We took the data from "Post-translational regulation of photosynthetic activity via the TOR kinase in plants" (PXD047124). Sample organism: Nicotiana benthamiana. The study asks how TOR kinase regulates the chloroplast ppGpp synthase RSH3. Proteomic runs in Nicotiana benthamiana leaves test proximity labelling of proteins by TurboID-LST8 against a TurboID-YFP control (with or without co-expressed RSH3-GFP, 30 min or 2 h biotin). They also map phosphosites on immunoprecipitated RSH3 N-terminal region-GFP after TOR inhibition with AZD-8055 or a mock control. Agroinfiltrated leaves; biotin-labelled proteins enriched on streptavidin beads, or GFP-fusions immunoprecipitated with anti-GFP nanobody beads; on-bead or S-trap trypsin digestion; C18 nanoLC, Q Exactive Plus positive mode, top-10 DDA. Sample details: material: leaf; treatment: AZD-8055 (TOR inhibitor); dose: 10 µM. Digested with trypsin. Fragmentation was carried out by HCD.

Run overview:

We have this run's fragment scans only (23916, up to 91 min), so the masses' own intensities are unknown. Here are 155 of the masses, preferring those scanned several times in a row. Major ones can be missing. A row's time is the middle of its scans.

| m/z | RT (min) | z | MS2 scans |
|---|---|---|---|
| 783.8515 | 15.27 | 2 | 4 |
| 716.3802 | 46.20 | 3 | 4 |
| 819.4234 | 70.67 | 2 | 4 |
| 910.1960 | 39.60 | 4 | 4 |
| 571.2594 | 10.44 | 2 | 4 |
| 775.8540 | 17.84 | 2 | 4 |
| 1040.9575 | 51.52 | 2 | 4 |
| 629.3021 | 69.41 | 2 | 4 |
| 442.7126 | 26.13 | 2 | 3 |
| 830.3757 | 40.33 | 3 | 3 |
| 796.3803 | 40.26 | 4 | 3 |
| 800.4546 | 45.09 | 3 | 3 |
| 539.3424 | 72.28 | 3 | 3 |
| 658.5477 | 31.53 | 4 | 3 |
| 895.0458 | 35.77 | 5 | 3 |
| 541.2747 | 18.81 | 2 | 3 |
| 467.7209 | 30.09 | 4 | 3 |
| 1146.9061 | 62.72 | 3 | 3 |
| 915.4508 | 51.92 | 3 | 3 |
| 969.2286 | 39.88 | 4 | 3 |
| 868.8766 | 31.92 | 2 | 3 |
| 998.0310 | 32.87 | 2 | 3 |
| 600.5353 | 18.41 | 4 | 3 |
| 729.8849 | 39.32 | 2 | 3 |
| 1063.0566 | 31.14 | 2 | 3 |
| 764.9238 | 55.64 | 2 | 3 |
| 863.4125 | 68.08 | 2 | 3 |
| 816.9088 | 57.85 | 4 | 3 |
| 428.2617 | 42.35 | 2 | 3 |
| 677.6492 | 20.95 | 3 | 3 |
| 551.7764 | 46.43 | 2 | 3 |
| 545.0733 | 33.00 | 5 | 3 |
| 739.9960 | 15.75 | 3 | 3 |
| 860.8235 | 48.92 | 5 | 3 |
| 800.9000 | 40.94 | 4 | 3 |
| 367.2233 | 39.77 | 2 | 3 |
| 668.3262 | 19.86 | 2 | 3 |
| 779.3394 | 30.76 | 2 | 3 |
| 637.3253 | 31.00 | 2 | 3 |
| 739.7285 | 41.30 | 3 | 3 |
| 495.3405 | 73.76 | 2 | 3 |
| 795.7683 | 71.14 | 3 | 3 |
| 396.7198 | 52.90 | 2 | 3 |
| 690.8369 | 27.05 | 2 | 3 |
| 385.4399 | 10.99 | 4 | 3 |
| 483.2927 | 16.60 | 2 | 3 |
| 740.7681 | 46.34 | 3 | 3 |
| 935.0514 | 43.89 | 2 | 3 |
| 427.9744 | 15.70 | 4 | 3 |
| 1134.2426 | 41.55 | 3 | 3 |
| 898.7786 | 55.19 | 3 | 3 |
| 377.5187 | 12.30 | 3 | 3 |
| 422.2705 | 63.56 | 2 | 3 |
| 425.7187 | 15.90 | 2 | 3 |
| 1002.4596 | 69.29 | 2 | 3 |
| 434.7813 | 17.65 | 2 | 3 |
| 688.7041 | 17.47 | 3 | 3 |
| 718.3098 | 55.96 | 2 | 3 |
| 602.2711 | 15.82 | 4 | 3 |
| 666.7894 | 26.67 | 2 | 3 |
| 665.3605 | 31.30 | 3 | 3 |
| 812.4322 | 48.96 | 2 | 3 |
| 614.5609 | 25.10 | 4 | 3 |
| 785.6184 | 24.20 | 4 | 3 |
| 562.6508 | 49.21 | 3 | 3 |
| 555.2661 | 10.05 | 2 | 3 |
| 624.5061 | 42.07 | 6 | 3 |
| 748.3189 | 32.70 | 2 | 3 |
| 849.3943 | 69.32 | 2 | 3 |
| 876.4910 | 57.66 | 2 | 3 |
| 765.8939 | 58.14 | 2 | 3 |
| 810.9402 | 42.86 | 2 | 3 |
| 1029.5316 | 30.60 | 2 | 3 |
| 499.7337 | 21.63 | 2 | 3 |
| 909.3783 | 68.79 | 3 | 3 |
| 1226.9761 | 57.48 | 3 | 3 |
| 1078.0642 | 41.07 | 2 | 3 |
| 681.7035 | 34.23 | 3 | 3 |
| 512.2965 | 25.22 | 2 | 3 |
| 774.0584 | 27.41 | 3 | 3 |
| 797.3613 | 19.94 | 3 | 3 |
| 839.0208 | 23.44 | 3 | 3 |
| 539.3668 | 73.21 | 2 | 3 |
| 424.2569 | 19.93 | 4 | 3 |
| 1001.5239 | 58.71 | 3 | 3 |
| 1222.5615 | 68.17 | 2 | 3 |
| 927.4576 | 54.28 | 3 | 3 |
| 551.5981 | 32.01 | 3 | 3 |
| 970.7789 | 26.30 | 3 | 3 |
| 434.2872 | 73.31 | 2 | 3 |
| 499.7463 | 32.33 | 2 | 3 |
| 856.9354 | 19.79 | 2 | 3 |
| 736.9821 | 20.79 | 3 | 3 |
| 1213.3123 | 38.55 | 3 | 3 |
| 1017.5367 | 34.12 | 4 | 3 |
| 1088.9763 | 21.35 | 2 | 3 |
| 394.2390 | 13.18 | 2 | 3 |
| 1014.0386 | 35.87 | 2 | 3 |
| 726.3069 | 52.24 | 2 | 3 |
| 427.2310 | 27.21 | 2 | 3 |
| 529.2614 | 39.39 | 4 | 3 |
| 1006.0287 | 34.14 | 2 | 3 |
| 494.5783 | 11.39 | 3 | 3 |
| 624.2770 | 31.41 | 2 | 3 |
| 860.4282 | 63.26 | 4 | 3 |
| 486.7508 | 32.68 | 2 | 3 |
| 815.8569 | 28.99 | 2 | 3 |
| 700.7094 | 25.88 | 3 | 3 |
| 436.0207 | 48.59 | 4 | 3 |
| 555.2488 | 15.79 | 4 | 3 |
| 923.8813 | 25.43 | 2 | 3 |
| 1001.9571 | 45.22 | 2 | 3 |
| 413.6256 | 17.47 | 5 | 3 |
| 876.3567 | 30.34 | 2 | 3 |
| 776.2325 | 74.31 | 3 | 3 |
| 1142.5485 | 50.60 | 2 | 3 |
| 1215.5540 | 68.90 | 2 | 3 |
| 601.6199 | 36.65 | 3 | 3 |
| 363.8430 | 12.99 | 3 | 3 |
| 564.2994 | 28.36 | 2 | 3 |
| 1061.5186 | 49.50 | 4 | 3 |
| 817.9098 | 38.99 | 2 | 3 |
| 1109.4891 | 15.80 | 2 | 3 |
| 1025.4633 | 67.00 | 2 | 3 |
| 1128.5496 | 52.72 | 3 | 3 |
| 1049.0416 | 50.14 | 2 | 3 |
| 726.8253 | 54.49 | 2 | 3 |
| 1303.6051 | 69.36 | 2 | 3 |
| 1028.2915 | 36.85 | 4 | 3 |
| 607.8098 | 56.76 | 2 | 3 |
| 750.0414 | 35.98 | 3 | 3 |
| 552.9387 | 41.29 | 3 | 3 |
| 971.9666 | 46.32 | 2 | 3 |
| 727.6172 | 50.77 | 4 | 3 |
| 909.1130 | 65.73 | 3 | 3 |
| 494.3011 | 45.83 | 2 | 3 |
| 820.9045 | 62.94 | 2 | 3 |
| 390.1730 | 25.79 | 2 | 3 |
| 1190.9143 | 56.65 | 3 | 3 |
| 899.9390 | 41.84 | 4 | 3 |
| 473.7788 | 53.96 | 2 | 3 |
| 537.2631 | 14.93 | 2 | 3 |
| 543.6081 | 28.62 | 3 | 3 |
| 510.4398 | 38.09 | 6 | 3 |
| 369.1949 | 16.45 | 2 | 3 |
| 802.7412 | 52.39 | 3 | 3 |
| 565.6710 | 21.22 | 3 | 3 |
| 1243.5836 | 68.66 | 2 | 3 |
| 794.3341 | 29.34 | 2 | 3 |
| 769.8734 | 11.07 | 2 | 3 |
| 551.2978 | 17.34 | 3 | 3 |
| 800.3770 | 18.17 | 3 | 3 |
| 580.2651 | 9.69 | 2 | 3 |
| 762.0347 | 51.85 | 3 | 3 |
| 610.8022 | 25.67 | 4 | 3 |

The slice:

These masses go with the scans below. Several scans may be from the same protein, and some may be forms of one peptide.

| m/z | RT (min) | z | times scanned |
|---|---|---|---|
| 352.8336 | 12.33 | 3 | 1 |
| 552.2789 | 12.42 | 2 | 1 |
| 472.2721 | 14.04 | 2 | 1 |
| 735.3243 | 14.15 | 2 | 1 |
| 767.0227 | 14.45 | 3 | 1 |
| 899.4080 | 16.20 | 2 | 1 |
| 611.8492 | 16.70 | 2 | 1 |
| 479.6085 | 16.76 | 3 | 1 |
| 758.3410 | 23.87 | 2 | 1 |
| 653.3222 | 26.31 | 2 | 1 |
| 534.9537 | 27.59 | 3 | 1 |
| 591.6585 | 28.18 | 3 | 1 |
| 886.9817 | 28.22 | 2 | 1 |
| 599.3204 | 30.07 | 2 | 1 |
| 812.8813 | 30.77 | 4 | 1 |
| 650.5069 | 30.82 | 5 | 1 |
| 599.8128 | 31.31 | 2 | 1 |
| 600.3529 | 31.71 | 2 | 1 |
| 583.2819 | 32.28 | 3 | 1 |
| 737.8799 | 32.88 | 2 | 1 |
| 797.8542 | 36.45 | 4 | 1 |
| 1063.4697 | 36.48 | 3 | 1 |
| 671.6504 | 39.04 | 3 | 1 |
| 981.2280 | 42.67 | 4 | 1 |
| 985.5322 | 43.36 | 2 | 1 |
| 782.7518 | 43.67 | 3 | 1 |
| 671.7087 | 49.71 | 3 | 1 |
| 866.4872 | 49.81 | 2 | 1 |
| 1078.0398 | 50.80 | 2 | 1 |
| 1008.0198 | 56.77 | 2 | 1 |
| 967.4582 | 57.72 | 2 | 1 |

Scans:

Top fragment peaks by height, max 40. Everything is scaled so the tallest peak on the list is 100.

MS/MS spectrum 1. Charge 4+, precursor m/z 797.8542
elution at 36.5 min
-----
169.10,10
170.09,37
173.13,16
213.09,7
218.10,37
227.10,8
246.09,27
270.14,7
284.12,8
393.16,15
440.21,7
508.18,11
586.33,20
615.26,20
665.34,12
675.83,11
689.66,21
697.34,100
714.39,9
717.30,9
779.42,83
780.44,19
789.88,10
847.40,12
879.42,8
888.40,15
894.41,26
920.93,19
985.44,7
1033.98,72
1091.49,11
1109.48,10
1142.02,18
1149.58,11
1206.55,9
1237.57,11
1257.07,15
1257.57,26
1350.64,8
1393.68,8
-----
Peptide: NMFDPATETDPEFDLDIKDDVKEEC(+57.02)SK - almost certain, 99%
Peak assignments:
ion	m/z
int(PA)	169.10
int(DP)	213.09
a2	218.10
int(PE)	227.10
b2	246.09
int(PAT)	270.14
int(DPA)	284.12
b3	393.16
y7++	440.21
b4	508.18
int(PATETD)	615.26
y11++	675.83
y17+++	689.66
int(PEFDLD)	717.30
y13++	789.88
y14++	847.40
y7	879.42
y23+++	894.41
y15++	920.93
y16++	985.44
y17++	1033.98
y18++	1091.49
y9	1109.48
y19++	1142.02
y20++	1206.55
y10	1237.57
y21++	1257.07
y21++ isotope	1257.57
y11	1350.64

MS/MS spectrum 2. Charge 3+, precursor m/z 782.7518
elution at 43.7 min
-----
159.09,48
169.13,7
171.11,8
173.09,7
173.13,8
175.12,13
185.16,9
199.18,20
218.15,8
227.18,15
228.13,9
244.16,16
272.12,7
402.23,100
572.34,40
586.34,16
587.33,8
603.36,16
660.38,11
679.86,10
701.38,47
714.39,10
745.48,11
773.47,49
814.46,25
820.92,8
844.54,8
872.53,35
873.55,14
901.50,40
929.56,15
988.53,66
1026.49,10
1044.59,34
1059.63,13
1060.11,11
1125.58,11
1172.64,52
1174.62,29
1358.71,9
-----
Peptide: GYRILGIVGDQWSSIEGLPSAK - almost certain, 99%
Peak assignments:
ion	m/z
W immonium	159.09
int(LG)	171.11
int(IL-CO)	199.18
y2	218.15
int(IL)	227.18
int(VGD)	272.12
y4	402.23
y6	572.34
b5-NH3	586.34
b5	603.36
b6	660.38
b12++	679.86
y7	701.38
a7	745.48
b7	773.47
y8	814.46
a8	844.54
b8	872.53
y9	901.50
b9	929.56
y10	988.53
b10	1044.59
b11	1172.64
y11	1174.62

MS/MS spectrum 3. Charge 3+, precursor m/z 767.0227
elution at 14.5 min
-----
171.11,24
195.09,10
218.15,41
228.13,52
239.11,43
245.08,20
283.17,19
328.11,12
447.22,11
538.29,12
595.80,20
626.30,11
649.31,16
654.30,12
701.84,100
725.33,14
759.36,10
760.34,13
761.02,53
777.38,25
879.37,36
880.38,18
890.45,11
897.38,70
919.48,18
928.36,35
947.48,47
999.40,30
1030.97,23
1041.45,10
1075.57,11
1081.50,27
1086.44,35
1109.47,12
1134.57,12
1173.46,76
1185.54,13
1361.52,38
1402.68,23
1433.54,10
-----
Peptide: HTAGTWAGDPDDKGIQTTNDAK - almost certain, 99%
Peak assignments:
ion	m/z
int(GI)	171.11
y2	218.15
b2	239.11
int(DPD)	328.11
y4	447.22
y10++	538.29
y11++	595.80
a6	626.30
y6	649.31
b6	654.30
y13++	701.84
b7	725.33
y14++	759.36
y7-NH3	760.34
parent-H2O+++	761.02
y7	777.38
b9-H2O	879.37
y8	890.45
b9	897.38
y9	947.48
y20++	1030.97
b20++	1041.45
y10	1075.57
y21++	1081.50
b11	1109.47
y13	1402.68

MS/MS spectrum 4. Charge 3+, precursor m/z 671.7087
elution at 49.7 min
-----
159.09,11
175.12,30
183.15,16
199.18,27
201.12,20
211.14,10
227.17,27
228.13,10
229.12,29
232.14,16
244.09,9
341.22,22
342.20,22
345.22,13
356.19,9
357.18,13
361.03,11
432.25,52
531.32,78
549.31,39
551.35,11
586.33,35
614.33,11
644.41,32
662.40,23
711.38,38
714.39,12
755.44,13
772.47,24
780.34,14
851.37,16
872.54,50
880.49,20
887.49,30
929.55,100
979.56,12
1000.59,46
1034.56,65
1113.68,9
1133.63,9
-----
Peptide: LLNPISNQVFDQLVSIGR - almost certain, 99%
Peak assignments:
ion	m/z
y1	175.12
int(PI-CO)	183.15
a2	199.18
int(IS)	201.12
int(PI)	211.14
b2	227.17
int(LN)	228.13
y2	232.14
int(DQ)	244.09
b3	341.22
y3	345.22
int(DQL)	357.18
y4	432.25
y5	531.32
b5	551.35
y6	644.41
y7-NH3	755.44
y7	772.47
b8	880.49
y8	887.49
b9	979.56
y9	1034.56
y10	1133.63

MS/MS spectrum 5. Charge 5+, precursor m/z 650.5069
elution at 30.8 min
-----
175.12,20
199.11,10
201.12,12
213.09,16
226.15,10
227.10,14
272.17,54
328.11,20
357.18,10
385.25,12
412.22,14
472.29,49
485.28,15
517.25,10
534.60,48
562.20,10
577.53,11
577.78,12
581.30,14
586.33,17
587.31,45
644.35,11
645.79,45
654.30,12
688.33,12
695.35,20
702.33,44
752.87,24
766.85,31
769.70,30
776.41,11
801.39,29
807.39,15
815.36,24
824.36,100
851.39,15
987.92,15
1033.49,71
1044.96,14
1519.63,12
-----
Peptide: KPADWEDREYIEDPDDIKPEGYDSIPR - almost certain, 99%
Peak assignments:
ion	m/z
y1	175.12
int(PE-CO)	199.11
int(SI)	201.12
int(DP)	213.09
b2	226.15
int(PE)	227.10
y2	272.17
int(DPD)	328.11
y3	385.25
b4	412.22
y4	472.29
y9++	517.25
y14+++	534.60
y10++	581.30
y5	587.31
b10++	645.79
y12++	695.35
b11++	702.33
y13++	752.87
b12++	766.85
y14++	801.39
y7	807.39
b13-H2O++	815.36
b13++	824.36
b16++	987.92
y9	1033.49

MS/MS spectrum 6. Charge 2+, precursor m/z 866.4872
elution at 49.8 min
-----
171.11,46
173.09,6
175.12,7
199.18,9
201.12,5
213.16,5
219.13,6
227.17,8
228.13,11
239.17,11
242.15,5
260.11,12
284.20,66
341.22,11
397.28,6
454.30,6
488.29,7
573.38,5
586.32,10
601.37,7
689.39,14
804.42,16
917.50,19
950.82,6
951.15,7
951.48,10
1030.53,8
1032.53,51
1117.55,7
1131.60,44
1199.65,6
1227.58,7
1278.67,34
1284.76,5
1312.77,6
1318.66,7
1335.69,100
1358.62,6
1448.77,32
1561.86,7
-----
Peptide: AVLLGFVDLDRINSSL - almost certain, 99%
Peak assignments:
ion	m/z
b2	171.11
int(LL-CO)	199.18
y2-H2O	201.12
int(VL)	213.16
y2	219.13
int(LL)	227.17
int(IN)	228.13
b3	284.20
b4	397.28
b5	454.30
a6	573.38
b6	601.37
y6	689.39
y7	804.42
y8	917.50
y9	1032.53
y10	1131.60
y11	1278.67
a12	1284.76
b12	1312.77
y12-NH3	1318.66
y12	1335.69
y13	1448.77
y14	1561.86

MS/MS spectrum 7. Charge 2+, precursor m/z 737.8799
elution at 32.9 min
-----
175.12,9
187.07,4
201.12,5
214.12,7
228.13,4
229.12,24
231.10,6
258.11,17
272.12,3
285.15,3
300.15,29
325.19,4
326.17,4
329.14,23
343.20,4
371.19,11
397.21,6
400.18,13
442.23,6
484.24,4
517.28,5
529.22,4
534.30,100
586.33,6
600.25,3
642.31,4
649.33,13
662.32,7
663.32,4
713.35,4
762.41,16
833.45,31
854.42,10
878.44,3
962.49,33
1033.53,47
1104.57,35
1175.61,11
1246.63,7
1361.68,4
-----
Peptide: IDAAAAEALDPYVR - almost certain, 99%
Peak assignments:
ion	m/z
y1	175.12
int(DA)	187.07
a2	201.12
int(AAA)	214.12
b2	229.12
int(DAA)	258.11
int(AAE)	272.12
int(AAAA)	285.15
b3	300.15
int(LDP)	326.17
int(DAAA)	329.14
a4	343.20
b4	371.19
int(ALDP)	397.21
b5	442.23
y4	534.30
b7	642.31
y5	649.33
b8	713.35
y6	762.41
y7	833.45
y8	962.49
y9	1033.53
y10	1104.57
y11	1175.61
y12	1246.63
y13	1361.68

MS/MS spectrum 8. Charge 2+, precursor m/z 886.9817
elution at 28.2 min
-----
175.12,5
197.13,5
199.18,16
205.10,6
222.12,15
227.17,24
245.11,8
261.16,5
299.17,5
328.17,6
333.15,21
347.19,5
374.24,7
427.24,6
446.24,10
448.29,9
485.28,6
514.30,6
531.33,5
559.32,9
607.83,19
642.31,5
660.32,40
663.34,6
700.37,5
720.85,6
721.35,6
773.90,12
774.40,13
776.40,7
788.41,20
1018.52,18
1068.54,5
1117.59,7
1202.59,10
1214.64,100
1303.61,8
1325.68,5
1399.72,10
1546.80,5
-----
Peptide: LLFGQPVMVKPSEAEK - almost certain, 99%
Peak assignments:
ion	m/z
int(PV)	197.13
a2	199.18
int(FG)	205.10
b2	227.17
int(LF)	261.16
int(PVM)	328.17
int(FGQ)	333.15
y3	347.19
b3	374.24
int(PVMV)	427.24
int(LFGQ)	446.24
a5	531.33
b5	559.32
y11++	607.83
y6-H2O	642.31
y6	660.32
y12-NH3++	663.34
y13++	700.37
y14++	773.90
y14++ isotope	774.40
y7	788.41
y9	1018.52
y10	1117.59
y11	1214.64
y12-NH3	1325.68
y13	1399.72
y14	1546.80

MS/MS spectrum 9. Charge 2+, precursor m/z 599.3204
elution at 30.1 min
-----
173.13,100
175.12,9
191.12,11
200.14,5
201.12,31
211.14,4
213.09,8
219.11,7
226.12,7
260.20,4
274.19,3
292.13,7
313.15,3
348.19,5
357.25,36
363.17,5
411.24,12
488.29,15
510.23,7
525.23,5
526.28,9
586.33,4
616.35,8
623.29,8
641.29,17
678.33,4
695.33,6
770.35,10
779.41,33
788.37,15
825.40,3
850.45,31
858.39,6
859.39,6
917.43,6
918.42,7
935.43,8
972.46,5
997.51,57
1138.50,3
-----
Peptide: TVFAYQMPLK - almost certain, 99%
Peak assignments:
ion	m/z
a2	173.13
int(FA-CO)	191.12
b2	201.12
int(PL)	211.14
int(FA)	219.11
y2	260.20
int(YQ)	292.13
b3	348.19
y3	357.25
int(AYQ)	363.17
y4	488.29
int(FAYQ)	510.23
y5	616.35
y6	779.41
y7	850.45
y8	997.51

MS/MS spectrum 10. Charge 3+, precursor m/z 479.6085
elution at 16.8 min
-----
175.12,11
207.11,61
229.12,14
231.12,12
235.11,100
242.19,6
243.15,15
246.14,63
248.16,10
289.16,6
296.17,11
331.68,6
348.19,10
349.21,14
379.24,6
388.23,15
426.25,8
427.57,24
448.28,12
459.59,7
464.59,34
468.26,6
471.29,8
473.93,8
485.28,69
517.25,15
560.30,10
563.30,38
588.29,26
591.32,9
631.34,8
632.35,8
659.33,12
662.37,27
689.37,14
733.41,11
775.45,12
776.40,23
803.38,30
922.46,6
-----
Peptide: LKHPDLAVDVTTK - almost certain, 99%
Peak assignments:
ion	m/z
b2	242.19
y2	248.16
b5++	296.17
y6++	331.68
y3	349.21
b3	379.24
b7++	388.23
y4	448.28
parent-NH3+++	473.93
y5	563.30
b5	591.32
y6	662.37
y7	733.41
b7	775.45

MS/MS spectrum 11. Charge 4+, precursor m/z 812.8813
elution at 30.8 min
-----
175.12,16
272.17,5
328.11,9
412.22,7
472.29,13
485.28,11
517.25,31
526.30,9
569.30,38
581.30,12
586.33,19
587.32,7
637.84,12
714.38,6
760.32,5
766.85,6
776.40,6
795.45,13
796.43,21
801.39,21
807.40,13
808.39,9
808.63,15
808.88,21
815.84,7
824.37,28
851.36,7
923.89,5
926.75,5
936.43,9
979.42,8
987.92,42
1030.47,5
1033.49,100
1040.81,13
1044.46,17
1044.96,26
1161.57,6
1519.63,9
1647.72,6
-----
The same neutral mass as scan 5, at another charge and at about the same time. Recurring here: scan 5's y2, y4, y5, y7, y9, y9++, y10++ and y14++.
Peptide: KPADWEDREYIEDPDDIKPEGYDSIPR - almost certain, 99%
Peak assignments:
ion	m/z
y1	175.12
y2	272.17
int(DPD)	328.11
b4	412.22
y4	472.29
y9++	517.25
y5-H2O	569.30
y10++	581.30
y5	587.32
y11++	637.84
b12++	766.85
y14++	801.39
y7	807.40
b13-NH3++	815.84
b13++	824.37
y8	936.43
b16++	987.92
y9	1033.49
y26+++	1040.81
b17++	1044.46
b17++ isotope	1044.96
b13	1647.72

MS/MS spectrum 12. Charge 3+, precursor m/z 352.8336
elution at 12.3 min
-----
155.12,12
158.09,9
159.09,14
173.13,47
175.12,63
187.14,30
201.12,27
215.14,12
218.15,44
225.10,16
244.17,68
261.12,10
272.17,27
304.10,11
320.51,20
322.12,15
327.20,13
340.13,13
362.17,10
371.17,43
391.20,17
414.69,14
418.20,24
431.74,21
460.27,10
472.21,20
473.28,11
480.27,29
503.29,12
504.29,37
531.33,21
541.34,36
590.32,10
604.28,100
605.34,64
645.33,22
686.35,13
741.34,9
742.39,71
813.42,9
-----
Peptide: LDSHWQDR - almost certain, 99%
Peak assignments:
ion	m/z
y1-NH3	158.09
W immonium	159.09
y1	175.12
a2	201.12
int(DSH-H2O)	322.12
int(DSH)	340.13
y5++	371.17
y6++	414.69
y3	418.20
y7++	472.21
y4	604.28
y5	741.34

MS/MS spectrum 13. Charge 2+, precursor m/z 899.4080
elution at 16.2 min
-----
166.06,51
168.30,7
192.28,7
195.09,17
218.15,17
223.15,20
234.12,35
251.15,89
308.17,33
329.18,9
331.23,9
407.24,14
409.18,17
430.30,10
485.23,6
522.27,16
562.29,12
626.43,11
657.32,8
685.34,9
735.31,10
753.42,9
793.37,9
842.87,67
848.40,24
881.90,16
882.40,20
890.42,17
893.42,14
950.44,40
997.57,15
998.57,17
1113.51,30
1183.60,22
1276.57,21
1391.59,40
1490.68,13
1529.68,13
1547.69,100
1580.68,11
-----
Peptide: IHGVDYYGTTETNEAK - highly likely, 90%
Peak assignments:
ion	m/z
int(HG)	195.09
y2	218.15
a2	223.15
b2	251.15
b3	308.17
y3-H2O	329.18
b4	407.24
int(HGVD)	409.18
b5	522.27
y5	562.29
b6	685.34
y15++	842.87
b7	848.40
parent-H2O++	890.42
y8	893.42
y9	950.44
y10	1113.51
y11	1276.57
y12	1391.59
y13	1490.68
y14-H2O	1529.68
y14	1547.69
b14	1580.68

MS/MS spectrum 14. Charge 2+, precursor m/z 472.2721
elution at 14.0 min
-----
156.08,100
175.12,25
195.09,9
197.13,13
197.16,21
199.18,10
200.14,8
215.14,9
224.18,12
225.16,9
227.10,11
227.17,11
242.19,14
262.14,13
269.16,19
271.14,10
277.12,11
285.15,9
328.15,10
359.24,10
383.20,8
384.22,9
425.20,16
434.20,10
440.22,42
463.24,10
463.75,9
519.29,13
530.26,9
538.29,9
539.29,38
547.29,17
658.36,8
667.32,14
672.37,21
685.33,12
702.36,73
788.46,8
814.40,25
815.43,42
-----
Peptide: KLYVGNLH - almost certain, 99%
Peak assignments:
ion	m/z
y1	156.08
b2-H2O	224.18
b2-NH3	225.16
b2	242.19
y2	269.16
int(VGN)	271.14
int(GNL)	285.15
y3	383.20
int(VGNL)	384.22
int(YVGN)	434.20
y4	440.22
parent-NH3++	463.75
y5	539.29
y6-NH3	685.33
y6	702.36
b7	788.46
y7	815.43

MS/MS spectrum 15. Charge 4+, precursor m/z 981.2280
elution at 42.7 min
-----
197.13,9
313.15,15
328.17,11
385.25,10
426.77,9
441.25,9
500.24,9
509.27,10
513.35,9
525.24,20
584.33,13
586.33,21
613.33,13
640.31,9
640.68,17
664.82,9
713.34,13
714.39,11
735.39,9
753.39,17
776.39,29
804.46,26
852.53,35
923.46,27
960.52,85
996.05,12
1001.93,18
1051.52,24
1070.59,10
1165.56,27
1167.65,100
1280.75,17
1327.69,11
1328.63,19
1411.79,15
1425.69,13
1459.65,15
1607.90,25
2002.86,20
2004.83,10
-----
Peptide: VREDLYFQNYMNDENAPGGTPVMLPSMPIEKPLR - almost certain, 99%
Peak assignments:
ion	m/z
int(PV)	197.13
int(PGGT)	313.15
int(PVM)	328.17
y3	385.25
y7++	426.77
int(PVML)	441.25
b4	500.24
int(PGGTPV)	509.27
y4	513.35
y10++	584.33
b5	613.33
y18+++	640.68
b10++	664.82
b6	776.39
y14++	804.46
y7	852.53
b7	923.46
y18++	960.52
y19++	996.05
b16++	1001.93
b8	1051.52
y9	1070.59
b9	1165.56
y10	1167.65
y11	1280.75
b10	1328.63
y12	1411.79
b11	1459.65
y14	1607.90
b16	2002.86

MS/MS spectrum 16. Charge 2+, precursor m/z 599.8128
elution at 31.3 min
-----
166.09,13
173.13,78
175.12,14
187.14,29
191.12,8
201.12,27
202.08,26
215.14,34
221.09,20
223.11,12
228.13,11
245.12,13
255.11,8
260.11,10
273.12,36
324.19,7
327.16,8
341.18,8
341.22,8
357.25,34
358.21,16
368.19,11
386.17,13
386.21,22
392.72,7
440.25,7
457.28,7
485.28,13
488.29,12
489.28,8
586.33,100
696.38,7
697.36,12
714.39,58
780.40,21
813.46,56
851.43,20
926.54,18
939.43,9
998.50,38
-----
Compared with scan 9, the neutral mass is about 0.98 Da heavier. Shared peaks include that scan's b2, y3 and y4. Moved by the same mass: that scan's y6 to 780.40, y7 to 851.43, y8 to 998.50.
Peptide: TVFAYQ(+0.98)MPLK - almost certain, 98%
Peak assignments:
ion	m/z
a2	173.13
b2	201.12
y3	357.25
y4	488.29
y6	780.40
y7	851.43
b8	939.43
y8	998.50

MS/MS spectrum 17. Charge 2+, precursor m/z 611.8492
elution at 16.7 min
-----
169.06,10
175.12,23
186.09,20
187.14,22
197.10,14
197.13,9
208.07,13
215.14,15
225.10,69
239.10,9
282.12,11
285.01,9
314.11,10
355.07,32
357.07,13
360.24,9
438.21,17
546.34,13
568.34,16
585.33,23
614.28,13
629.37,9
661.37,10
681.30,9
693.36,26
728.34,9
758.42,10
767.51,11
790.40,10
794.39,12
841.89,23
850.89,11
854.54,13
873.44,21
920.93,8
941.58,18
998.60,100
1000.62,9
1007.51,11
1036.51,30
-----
Peptide: SHGSSGPVIIIR - almost certain, 99%
Peak assignments:
ion	m/z
y1	175.12
a2	197.10
b2	225.10
b3	282.12
y11++	568.34
y7	767.51
y8	854.54
y9	941.58
y10	998.60

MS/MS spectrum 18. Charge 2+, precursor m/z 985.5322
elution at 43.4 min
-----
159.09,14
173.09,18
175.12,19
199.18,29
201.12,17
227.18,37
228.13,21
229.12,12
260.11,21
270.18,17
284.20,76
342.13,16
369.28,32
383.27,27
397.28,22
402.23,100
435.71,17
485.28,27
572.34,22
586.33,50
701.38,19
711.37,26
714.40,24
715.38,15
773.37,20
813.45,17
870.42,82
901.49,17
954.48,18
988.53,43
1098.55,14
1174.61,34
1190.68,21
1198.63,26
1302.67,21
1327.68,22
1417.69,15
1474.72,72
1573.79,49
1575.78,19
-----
Against scan 2, this peptide measures about 376.18 Da lighter. Recurring here: that scan's y4, y6, y7, y10 and y11. Moved by the same mass: scan 2's b5 to 227.18 (b2 here), b6 to 284.20 (b3 here), b7 to 397.28 (b4 here).
Peptide: ILGIVGDQWSSIEGLPSAK - almost certain, 99%
Peak assignments:
ion	m/z
W immonium	159.09
a2	199.18
y2-NH3	201.12
b2	227.18
int(GIV)	270.18
b3	284.20
a4	369.28
int(LGIV)	383.27
b4	397.28
y4	402.23
y6	572.34
y7	701.38
y10	988.53
y11	1174.61
y12	1302.67
y13	1417.69
y14	1474.72
y15	1573.79

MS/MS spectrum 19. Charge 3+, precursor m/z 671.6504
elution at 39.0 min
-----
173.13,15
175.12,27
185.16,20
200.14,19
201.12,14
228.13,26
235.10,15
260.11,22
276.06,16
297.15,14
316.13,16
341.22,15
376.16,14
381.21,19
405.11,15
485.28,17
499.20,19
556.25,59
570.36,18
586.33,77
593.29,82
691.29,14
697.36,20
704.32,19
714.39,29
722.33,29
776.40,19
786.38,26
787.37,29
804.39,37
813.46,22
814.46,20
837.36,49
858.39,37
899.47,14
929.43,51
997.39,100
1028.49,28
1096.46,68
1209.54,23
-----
Peptide: AGSVFDNILVC(+57.02)DEPDYAK - highly likely, 90%
Peak assignments:
ion	m/z
y2-H2O	200.14
y2-NH3	201.12
int(NI)	228.13
int(YA)	235.10
int(VC(+57.02))	260.11
int(C(+57.02)D)	276.06
int(NIL)	341.22
y3	381.21
int(C(+57.02)DE)	405.11
y8++	499.20
y5	593.29
b7	691.29
y6-H2O	704.32
y6	722.33
b8-H2O	786.38
b8-NH3	787.37
b8	804.39
y7	837.36
b9-H2O	899.47
y8	997.39
y9	1096.46
y10	1209.54

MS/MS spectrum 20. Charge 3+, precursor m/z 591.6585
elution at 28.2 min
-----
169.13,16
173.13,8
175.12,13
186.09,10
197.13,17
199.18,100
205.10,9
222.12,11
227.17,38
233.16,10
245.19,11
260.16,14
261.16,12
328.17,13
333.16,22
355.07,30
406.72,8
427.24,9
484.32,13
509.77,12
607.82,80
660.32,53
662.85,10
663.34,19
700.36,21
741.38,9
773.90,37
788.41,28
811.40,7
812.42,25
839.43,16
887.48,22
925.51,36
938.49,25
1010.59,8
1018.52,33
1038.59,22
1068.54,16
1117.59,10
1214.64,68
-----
The same neutral mass as scan 8, at another charge and at about the same time. Shared peaks include that scan's y6, y7, y9, y10, y11, y11++, y13++ and y14++.
Peptide: LLFGQPVMVKPSEAEK - almost certain, 99%
Peak assignments:
ion	m/z
int(PV-CO)	169.13
int(GQ)	186.09
int(PV)	197.13
a2	199.18
int(FG)	205.10
b2	227.17
int(LF-CO)	233.16
int(LF)	261.16
int(PVM)	328.17
int(FGQ)	333.16
int(PVMV)	427.24
y9++	509.77
y11++	607.82
y6	660.32
y12-H2O++	662.85
y12-NH3++	663.34
y13++	700.36
y14++	773.90
y7	788.41
y8	887.48
y9	1018.52
y10	1117.59
y11	1214.64

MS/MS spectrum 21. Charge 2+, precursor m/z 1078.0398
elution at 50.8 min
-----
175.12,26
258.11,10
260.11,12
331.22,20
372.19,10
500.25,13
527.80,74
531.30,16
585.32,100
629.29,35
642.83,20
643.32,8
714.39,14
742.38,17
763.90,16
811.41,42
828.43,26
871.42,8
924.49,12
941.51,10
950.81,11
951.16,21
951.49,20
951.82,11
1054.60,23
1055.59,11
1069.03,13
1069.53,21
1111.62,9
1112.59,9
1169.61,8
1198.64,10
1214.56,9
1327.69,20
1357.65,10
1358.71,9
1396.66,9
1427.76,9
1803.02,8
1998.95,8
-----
Peptide: (-17.03)-QFIQELEDDILPAEAERR - almost certain, 99%
Peak assignments:
ion	m/z
y1	175.12
int(QE)	258.11
y2	331.22
b3	372.19
b4	500.25
y9++	527.80
y4	531.30
y10++	585.32
b5	629.29
y11++	642.83
y5-NH3	643.32
b6	742.38
y13++	763.90
y7-NH3	811.41
y7	828.43
b7	871.42
y8-NH3	924.49
y8	941.51
y9	1054.60
parent-H2O++	1069.03
parent-NH3++	1069.53
y10	1169.61
b10	1214.56
y12-NH3	1396.66

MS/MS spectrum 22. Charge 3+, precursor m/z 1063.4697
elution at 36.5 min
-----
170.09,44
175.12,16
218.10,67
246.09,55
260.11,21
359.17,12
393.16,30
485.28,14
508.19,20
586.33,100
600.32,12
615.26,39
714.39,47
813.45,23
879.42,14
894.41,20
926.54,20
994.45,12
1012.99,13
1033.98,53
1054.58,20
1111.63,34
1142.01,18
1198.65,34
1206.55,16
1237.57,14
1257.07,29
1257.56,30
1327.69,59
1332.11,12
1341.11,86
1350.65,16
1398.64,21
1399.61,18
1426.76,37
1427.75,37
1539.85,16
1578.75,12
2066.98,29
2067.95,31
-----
Same neutral mass as scan 1, in a different charge state and at about the same time. The peaks in common include that scan's b4, y7, y10, y11, y17++, y19++, y20++ and y21++.
Peptide: NMFDPATETDPEFDLDIKDDVKEEC(+57.02)SK - highly likely, 90%
Peak assignments:
ion	m/z
a2	218.10
b2	246.09
b3	393.16
b4	508.19
int(PATETD)	615.26
y7	879.42
y8	994.45
y17++	1033.98
y19++	1142.01
y20++	1206.55
y10	1237.57
y21++	1257.07
y23-H2O++	1332.11
y23++	1341.11
y11	1350.65
y24++	1398.64
y13	1578.75
y17	2066.98

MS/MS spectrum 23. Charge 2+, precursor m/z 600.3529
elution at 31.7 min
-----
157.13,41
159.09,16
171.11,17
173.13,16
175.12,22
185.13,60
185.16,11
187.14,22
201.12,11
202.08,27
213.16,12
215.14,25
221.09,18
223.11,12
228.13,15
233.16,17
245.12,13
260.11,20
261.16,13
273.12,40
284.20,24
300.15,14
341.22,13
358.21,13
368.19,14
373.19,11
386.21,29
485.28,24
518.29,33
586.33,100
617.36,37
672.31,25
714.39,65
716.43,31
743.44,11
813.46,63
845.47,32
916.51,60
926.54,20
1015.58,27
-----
Peptide: ALVAEVVGNLSK - almost certain, 99%
Peak assignments:
ion	m/z
a2	157.13
b2	185.13
b3	284.20
int(VAE)	300.15
y5	518.29
y6	617.36
y7	716.43
y8	845.47
y9	916.51
y10	1015.58

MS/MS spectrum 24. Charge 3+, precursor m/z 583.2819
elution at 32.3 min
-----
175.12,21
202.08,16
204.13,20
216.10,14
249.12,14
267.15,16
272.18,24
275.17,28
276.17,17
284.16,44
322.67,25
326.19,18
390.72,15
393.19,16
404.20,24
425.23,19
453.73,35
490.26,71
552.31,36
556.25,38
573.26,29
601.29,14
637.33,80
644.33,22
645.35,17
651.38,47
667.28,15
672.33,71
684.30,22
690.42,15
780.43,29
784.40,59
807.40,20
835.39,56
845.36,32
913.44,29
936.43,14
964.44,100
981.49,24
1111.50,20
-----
Peptide: ATERDVYEFFSQAGK - almost certain, 99%
Peak assignments:
ion	m/z
y2	204.13
int(SQ)	216.10
y3	275.17
y5	490.26
b9++	556.25
b5	573.26
y6	637.33
a6	644.33
b6	672.33
y7	784.40
a7	807.40
b7	835.39
y8	913.44
b8	964.44
b9	1111.50

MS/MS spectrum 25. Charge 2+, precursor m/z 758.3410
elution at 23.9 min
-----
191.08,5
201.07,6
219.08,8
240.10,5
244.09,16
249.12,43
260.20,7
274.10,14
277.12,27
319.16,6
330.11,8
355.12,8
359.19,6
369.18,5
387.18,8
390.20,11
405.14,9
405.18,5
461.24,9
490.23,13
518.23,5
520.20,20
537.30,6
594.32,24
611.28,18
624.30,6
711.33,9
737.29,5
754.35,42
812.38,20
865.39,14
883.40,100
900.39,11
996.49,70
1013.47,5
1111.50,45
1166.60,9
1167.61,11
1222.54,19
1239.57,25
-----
Peptide: FEQDIEC(+57.02)GGGYIK - almost certain, 99%
Peak assignments:
ion	m/z
int(QD)	244.09
a2	249.12
y2	260.20
b2	277.12
b3	405.18
y9-NH3++	490.23
b4	520.20
y5	537.30
y6	594.32
y11-H2O++	611.28
y7	754.35
y8-H2O	865.39
y8	883.40
y9	996.49
y10	1111.50
y11-NH3	1222.54
y11	1239.57

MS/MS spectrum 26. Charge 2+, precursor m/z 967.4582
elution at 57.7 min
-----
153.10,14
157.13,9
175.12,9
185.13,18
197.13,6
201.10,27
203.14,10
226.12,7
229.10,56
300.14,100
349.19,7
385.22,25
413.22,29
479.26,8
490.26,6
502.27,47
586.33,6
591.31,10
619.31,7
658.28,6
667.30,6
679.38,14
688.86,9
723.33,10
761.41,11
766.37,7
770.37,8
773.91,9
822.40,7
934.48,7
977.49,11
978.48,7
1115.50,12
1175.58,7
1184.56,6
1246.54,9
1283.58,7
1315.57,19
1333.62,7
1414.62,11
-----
Peptide: GVGYIEFYDAMSVPMAIA - highly likely, 90%
Peak assignments:
ion	m/z
y2-H2O	185.13
y2	203.14
int(PMA)	300.14
int(PMAI)	413.22
b5	490.26
y5	502.27
a6	591.31
b6	619.31
b7	766.37
b10	1115.50
b11	1246.54
b12-H2O	1315.57
b13-H2O	1414.62

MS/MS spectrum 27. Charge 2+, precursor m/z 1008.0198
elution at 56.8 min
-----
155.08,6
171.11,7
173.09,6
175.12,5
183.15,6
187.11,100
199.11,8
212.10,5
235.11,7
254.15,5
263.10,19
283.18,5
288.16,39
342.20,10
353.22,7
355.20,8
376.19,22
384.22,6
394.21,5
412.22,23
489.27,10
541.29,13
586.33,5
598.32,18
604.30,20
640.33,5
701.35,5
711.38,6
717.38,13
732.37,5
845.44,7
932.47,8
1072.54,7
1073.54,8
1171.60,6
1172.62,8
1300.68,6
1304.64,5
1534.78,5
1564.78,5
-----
Peptide: DFLLDLQSGTVDIGPGVTPA - almost certain, 99%
Peak assignments:
ion	m/z
int(GP)	155.08
int(IG)	171.11
y2	187.11
int(TP)	199.11
int(GPG)	212.10
a2	235.11
int(PGV)	254.15
b2	263.10
y3	288.16
int(LLD)	342.20
int(PGVT)	355.20
b3	376.19
b4	489.27
y6	541.29
y7	598.32
b5	604.30
b6	717.38
b7	845.44
b8	932.47
b11-H2O	1171.60
b12	1304.64

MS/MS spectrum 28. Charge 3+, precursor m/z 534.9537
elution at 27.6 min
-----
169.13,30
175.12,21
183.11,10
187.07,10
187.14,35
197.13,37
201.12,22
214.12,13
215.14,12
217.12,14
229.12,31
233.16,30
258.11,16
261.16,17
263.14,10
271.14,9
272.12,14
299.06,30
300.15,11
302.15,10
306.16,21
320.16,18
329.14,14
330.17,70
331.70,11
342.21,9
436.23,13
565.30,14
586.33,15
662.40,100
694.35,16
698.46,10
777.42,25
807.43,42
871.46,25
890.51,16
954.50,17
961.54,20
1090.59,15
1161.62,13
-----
Against scan 7, the neutral mass is about 128.09 Da heavier. The peaks in common include that scan's b2 and b3. Moved by the same mass: scan 7's y4 to 662.40 (y5 here), y5 to 777.42 (y6 here), y6 to 890.51 (y7 here), y7 to 961.54 (y8 here), y8 to 1090.59 (y9 here).
Peptide: IDAAAAEALDPYVRK - almost certain, 99%
Peak assignments:
ion	m/z
a2	201.12
int(AAA)	214.12
b2	229.12
int(DAA)	258.11
int(AAE)	272.12
b3	300.15
int(DAAA)	329.14
y5++	331.70
y5	662.40
y6	777.42
y7	890.51
y8	961.54
y9	1090.59
y10	1161.62

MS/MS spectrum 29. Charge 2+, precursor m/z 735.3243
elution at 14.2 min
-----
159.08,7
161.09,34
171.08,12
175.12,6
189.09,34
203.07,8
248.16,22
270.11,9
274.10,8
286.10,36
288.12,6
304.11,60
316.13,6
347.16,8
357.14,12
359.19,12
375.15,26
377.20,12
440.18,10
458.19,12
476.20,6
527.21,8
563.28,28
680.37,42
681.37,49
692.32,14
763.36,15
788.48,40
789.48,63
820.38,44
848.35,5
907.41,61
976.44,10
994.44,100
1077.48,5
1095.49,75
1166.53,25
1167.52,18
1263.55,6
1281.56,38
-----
Peptide: TSDATSSGAEWETK - almost certain, 99%
Peak assignments:
ion	m/z
a2	161.09
b2-H2O	171.08
b2	189.09
int(SD)	203.07
y2	248.16
int(DAT-H2O)	270.11
int(SDA)	274.10
b3-H2O	286.10
int(DAT)	288.12
b3	304.11
int(EW)	316.13
a4	347.16
b4-H2O	357.14
y3-H2O	359.19
b4	375.15
y3	377.20
b5-H2O	458.19
b5	476.20
y4	563.28
y5	692.32
y6	763.36
y7	820.38
y8	907.41
y9-H2O	976.44
y9	994.44
y10-H2O	1077.48
y10	1095.49
y11	1166.53
y12-H2O	1263.55
y12	1281.56

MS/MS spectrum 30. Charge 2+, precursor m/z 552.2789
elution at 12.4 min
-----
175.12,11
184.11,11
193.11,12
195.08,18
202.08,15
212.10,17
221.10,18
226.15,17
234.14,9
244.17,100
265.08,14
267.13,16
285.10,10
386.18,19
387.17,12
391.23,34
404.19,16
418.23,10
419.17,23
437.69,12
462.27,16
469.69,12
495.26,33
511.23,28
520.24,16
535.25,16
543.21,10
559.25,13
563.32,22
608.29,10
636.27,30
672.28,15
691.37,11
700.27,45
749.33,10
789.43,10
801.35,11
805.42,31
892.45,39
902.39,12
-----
Peptide: NPSNQTAFPK - almost certain, 99%
Peak assignments:
ion	m/z
a2	184.11
b2-NH3	195.08
int(SN)	202.08
b2	212.10
y2-H2O	226.15
y2	244.17
y3	391.23
y4	462.27
y9++	495.26
y5	563.32
y6	691.37
y7	805.42
y8	892.45

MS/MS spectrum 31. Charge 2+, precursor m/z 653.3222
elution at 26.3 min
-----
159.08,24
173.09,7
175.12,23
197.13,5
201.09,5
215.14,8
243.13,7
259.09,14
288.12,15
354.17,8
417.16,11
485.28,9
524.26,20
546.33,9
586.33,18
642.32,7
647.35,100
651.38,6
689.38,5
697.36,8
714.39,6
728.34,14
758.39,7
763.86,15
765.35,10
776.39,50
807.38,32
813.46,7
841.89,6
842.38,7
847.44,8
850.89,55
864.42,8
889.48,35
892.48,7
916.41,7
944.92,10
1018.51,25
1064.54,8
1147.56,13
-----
Peptide: SAEELEPFVER - almost certain, 99%
Peak assignments:
ion	m/z
b2	159.08
int(AE-CO)	173.09
y1	175.12
int(AE)	201.09
int(EL-CO)	215.14
int(EL)	243.13
int(EE)	259.09
b3	288.12
b4	417.16
y5	647.35
y6-H2O	758.39
y6	776.39
y7	889.48
y8	1018.51
y9	1147.56

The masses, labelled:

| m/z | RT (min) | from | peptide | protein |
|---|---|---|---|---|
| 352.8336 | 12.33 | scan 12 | LDSHWQDR | Serrate RNA effector molecule isoform X1 (A0A1U7VB37) |
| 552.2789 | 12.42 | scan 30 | NPSNQTAFPK | Enoyl-CoA hydratase 2, peroxisomal-like isoform X1 (A0A1U7W684) |
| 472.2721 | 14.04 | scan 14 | KLYVGNLH | RNA-binding protein 39 (A0A1U7W8I2) |
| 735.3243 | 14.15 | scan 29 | TSDATSSGAEWETK | a variant or close relative of Serrate RNA effector molecule isoform X1 (A0A1U7VB37) |
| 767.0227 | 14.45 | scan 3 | HTAGTWAGDPDDKGIQTTNDAK | Calreticulin (A0A1U7XIC5) |
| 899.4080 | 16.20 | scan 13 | IHGVDYYGTTETNEAK | Serrate RNA effector molecule isoform X1 (A0A1U7VB37) |
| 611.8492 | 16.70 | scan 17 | SHGSSGPVIIIR | Serrate RNA effector molecule isoform X1 (A0A1U7VB37) |
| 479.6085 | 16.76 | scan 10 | LKHPDLAVDVTTK | Serrate RNA effector molecule isoform X1 (A0A1U7VB37) |
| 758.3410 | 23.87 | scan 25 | FEQDIEC(+57.02)GGGYIK | Calreticulin (A0A1U7XIC5) |
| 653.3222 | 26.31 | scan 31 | SAEELEPFVER | RNA helicase (A0A1S4C3M1) |
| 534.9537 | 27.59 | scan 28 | IDAAAAEALDPYVRK | Serrate RNA effector molecule isoform X1 (A0A1U7VB37) |
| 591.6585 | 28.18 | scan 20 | LLFGQPVMVKPSEAEK | RNA-binding protein 39 (A0A1U7W8I2) |
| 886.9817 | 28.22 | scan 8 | LLFGQPVMVKPSEAEK | RNA-binding protein 39 (A0A1U7W8I2) |
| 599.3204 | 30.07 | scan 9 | TVFAYQMPLK | RNA-binding protein 39 (A0A1U7W8I2) |
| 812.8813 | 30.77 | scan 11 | KPADWEDREYIEDPDDIKPEGYDSIPR | Calreticulin (A0A1U7XIC5) |
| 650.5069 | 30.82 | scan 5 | KPADWEDREYIEDPDDIKPEGYDSIPR | Calreticulin (A0A1U7XIC5) |
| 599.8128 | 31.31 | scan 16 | TVFAYQ(+0.98)MPLK | RNA-binding protein 39 (A0A1U7W8I2) |
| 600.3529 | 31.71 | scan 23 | ALVAEVVGNLSK | RNA helicase (A0A1S4C3M1) |
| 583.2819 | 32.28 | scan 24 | ATERDVYEFFSQAGK | RNA-binding protein 39 (A0A1U7W8I2) |
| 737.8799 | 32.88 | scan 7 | IDAAAAEALDPYVR | Serrate RNA effector molecule isoform X1 (A0A1U7VB37) |
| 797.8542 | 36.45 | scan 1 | NMFDPATETDPEFDLDIKDDVKEEC(+57.02)SK | RNA-binding protein 39 (A0A1U7W8I2) |
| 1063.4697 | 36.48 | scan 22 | NMFDPATETDPEFDLDIKDDVKEEC(+57.02)SK | RNA-binding protein 39 (A0A1U7W8I2) |
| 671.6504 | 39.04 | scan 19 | AGSVFDNILVC(+57.02)DEPDYAK | Calreticulin (A0A1U7XIC5) |
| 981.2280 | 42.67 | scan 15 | VREDLYFQNYMNDENAPGGTPVMLPSMPIEKPLR | Serrate RNA effector molecule isoform X1 (A0A1U7VB37) |
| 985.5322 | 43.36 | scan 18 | ILGIVGDQWSSIEGLPSAK | Acid phosphatase 1-like (A0A1U7W5M1) |
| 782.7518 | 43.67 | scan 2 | GYRILGIVGDQWSSIEGLPSAK | Acid phosphatase 1-like (A0A1U7W5M1) |
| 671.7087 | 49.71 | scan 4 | LLNPISNQVFDQLVSIGR | RNA helicase (A0A1S4C3M1) |
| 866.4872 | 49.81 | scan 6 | AVLLGFVDLDRINSSL | Enoyl-CoA hydratase 2, peroxisomal-like isoform X1 (A0A1U7W684) |
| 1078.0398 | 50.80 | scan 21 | (-17.03)-QFIQELEDDILPAEAERR | Serrate RNA effector molecule isoform X1 (A0A1U7VB37) |
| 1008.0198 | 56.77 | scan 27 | DFLLDLQSGTVDIGPGVTPA | Serrate RNA effector molecule isoform X1 (A0A1U7VB37) |
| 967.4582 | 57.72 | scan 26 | GVGYIEFYDAMSVPMAIA | RNA-binding protein 39 (A0A1U7W8I2) |

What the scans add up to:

- Scans 1, 8, 9, 14, 16, 20, 22, 24 and 26: 6 peptides of RNA-binding protein 39 (LOC104224912, A0A1U7W8I2, Nicotiana sylvestris). These scans cover residues 215-239, 256-273, 278-293, 317-324 and 494-520 of its 582 residues.
- Scans 2 and 18: 2 peptides of Acid phosphatase 1-like (LOC104224048, A0A1U7W5M1, Nicotiana sylvestris). These scans cover residues 222-243 of its 256 residues.
- Scans 3, 5, 11, 19 and 25: 4 peptides of Calreticulin (LOC104234366, A0A1U7XIC5, Nicotiana sylvestris). These scans cover residues 66-87, 113-125, 229-255 and 338-355 of its 426 residues.
- Scans 4, 23 and 31: 3 peptides of RNA helicase (LOC107814777, A0A1S4C3M1, Nicotiana tabacum). These scans cover residues 171-188, 579-590 and 1629-1639 of its 2181 residues.
- Scans 6 and 30: 2 peptides of Enoyl-CoA hydratase 2, peroxisomal-like isoform X1 (LOC104225437, A0A1U7W684, Nicotiana sylvestris). These scans cover residues 173-182 and 295-310 of its 310 residues.
- Scans 7, 10, 12, 13, 15, 17, 21, 27, 28 and 29: 10 peptides of Serrate RNA effector molecule isoform X1 (LOC104214238, A0A1U7VB37, Nicotiana sylvestris) or of its close relatives.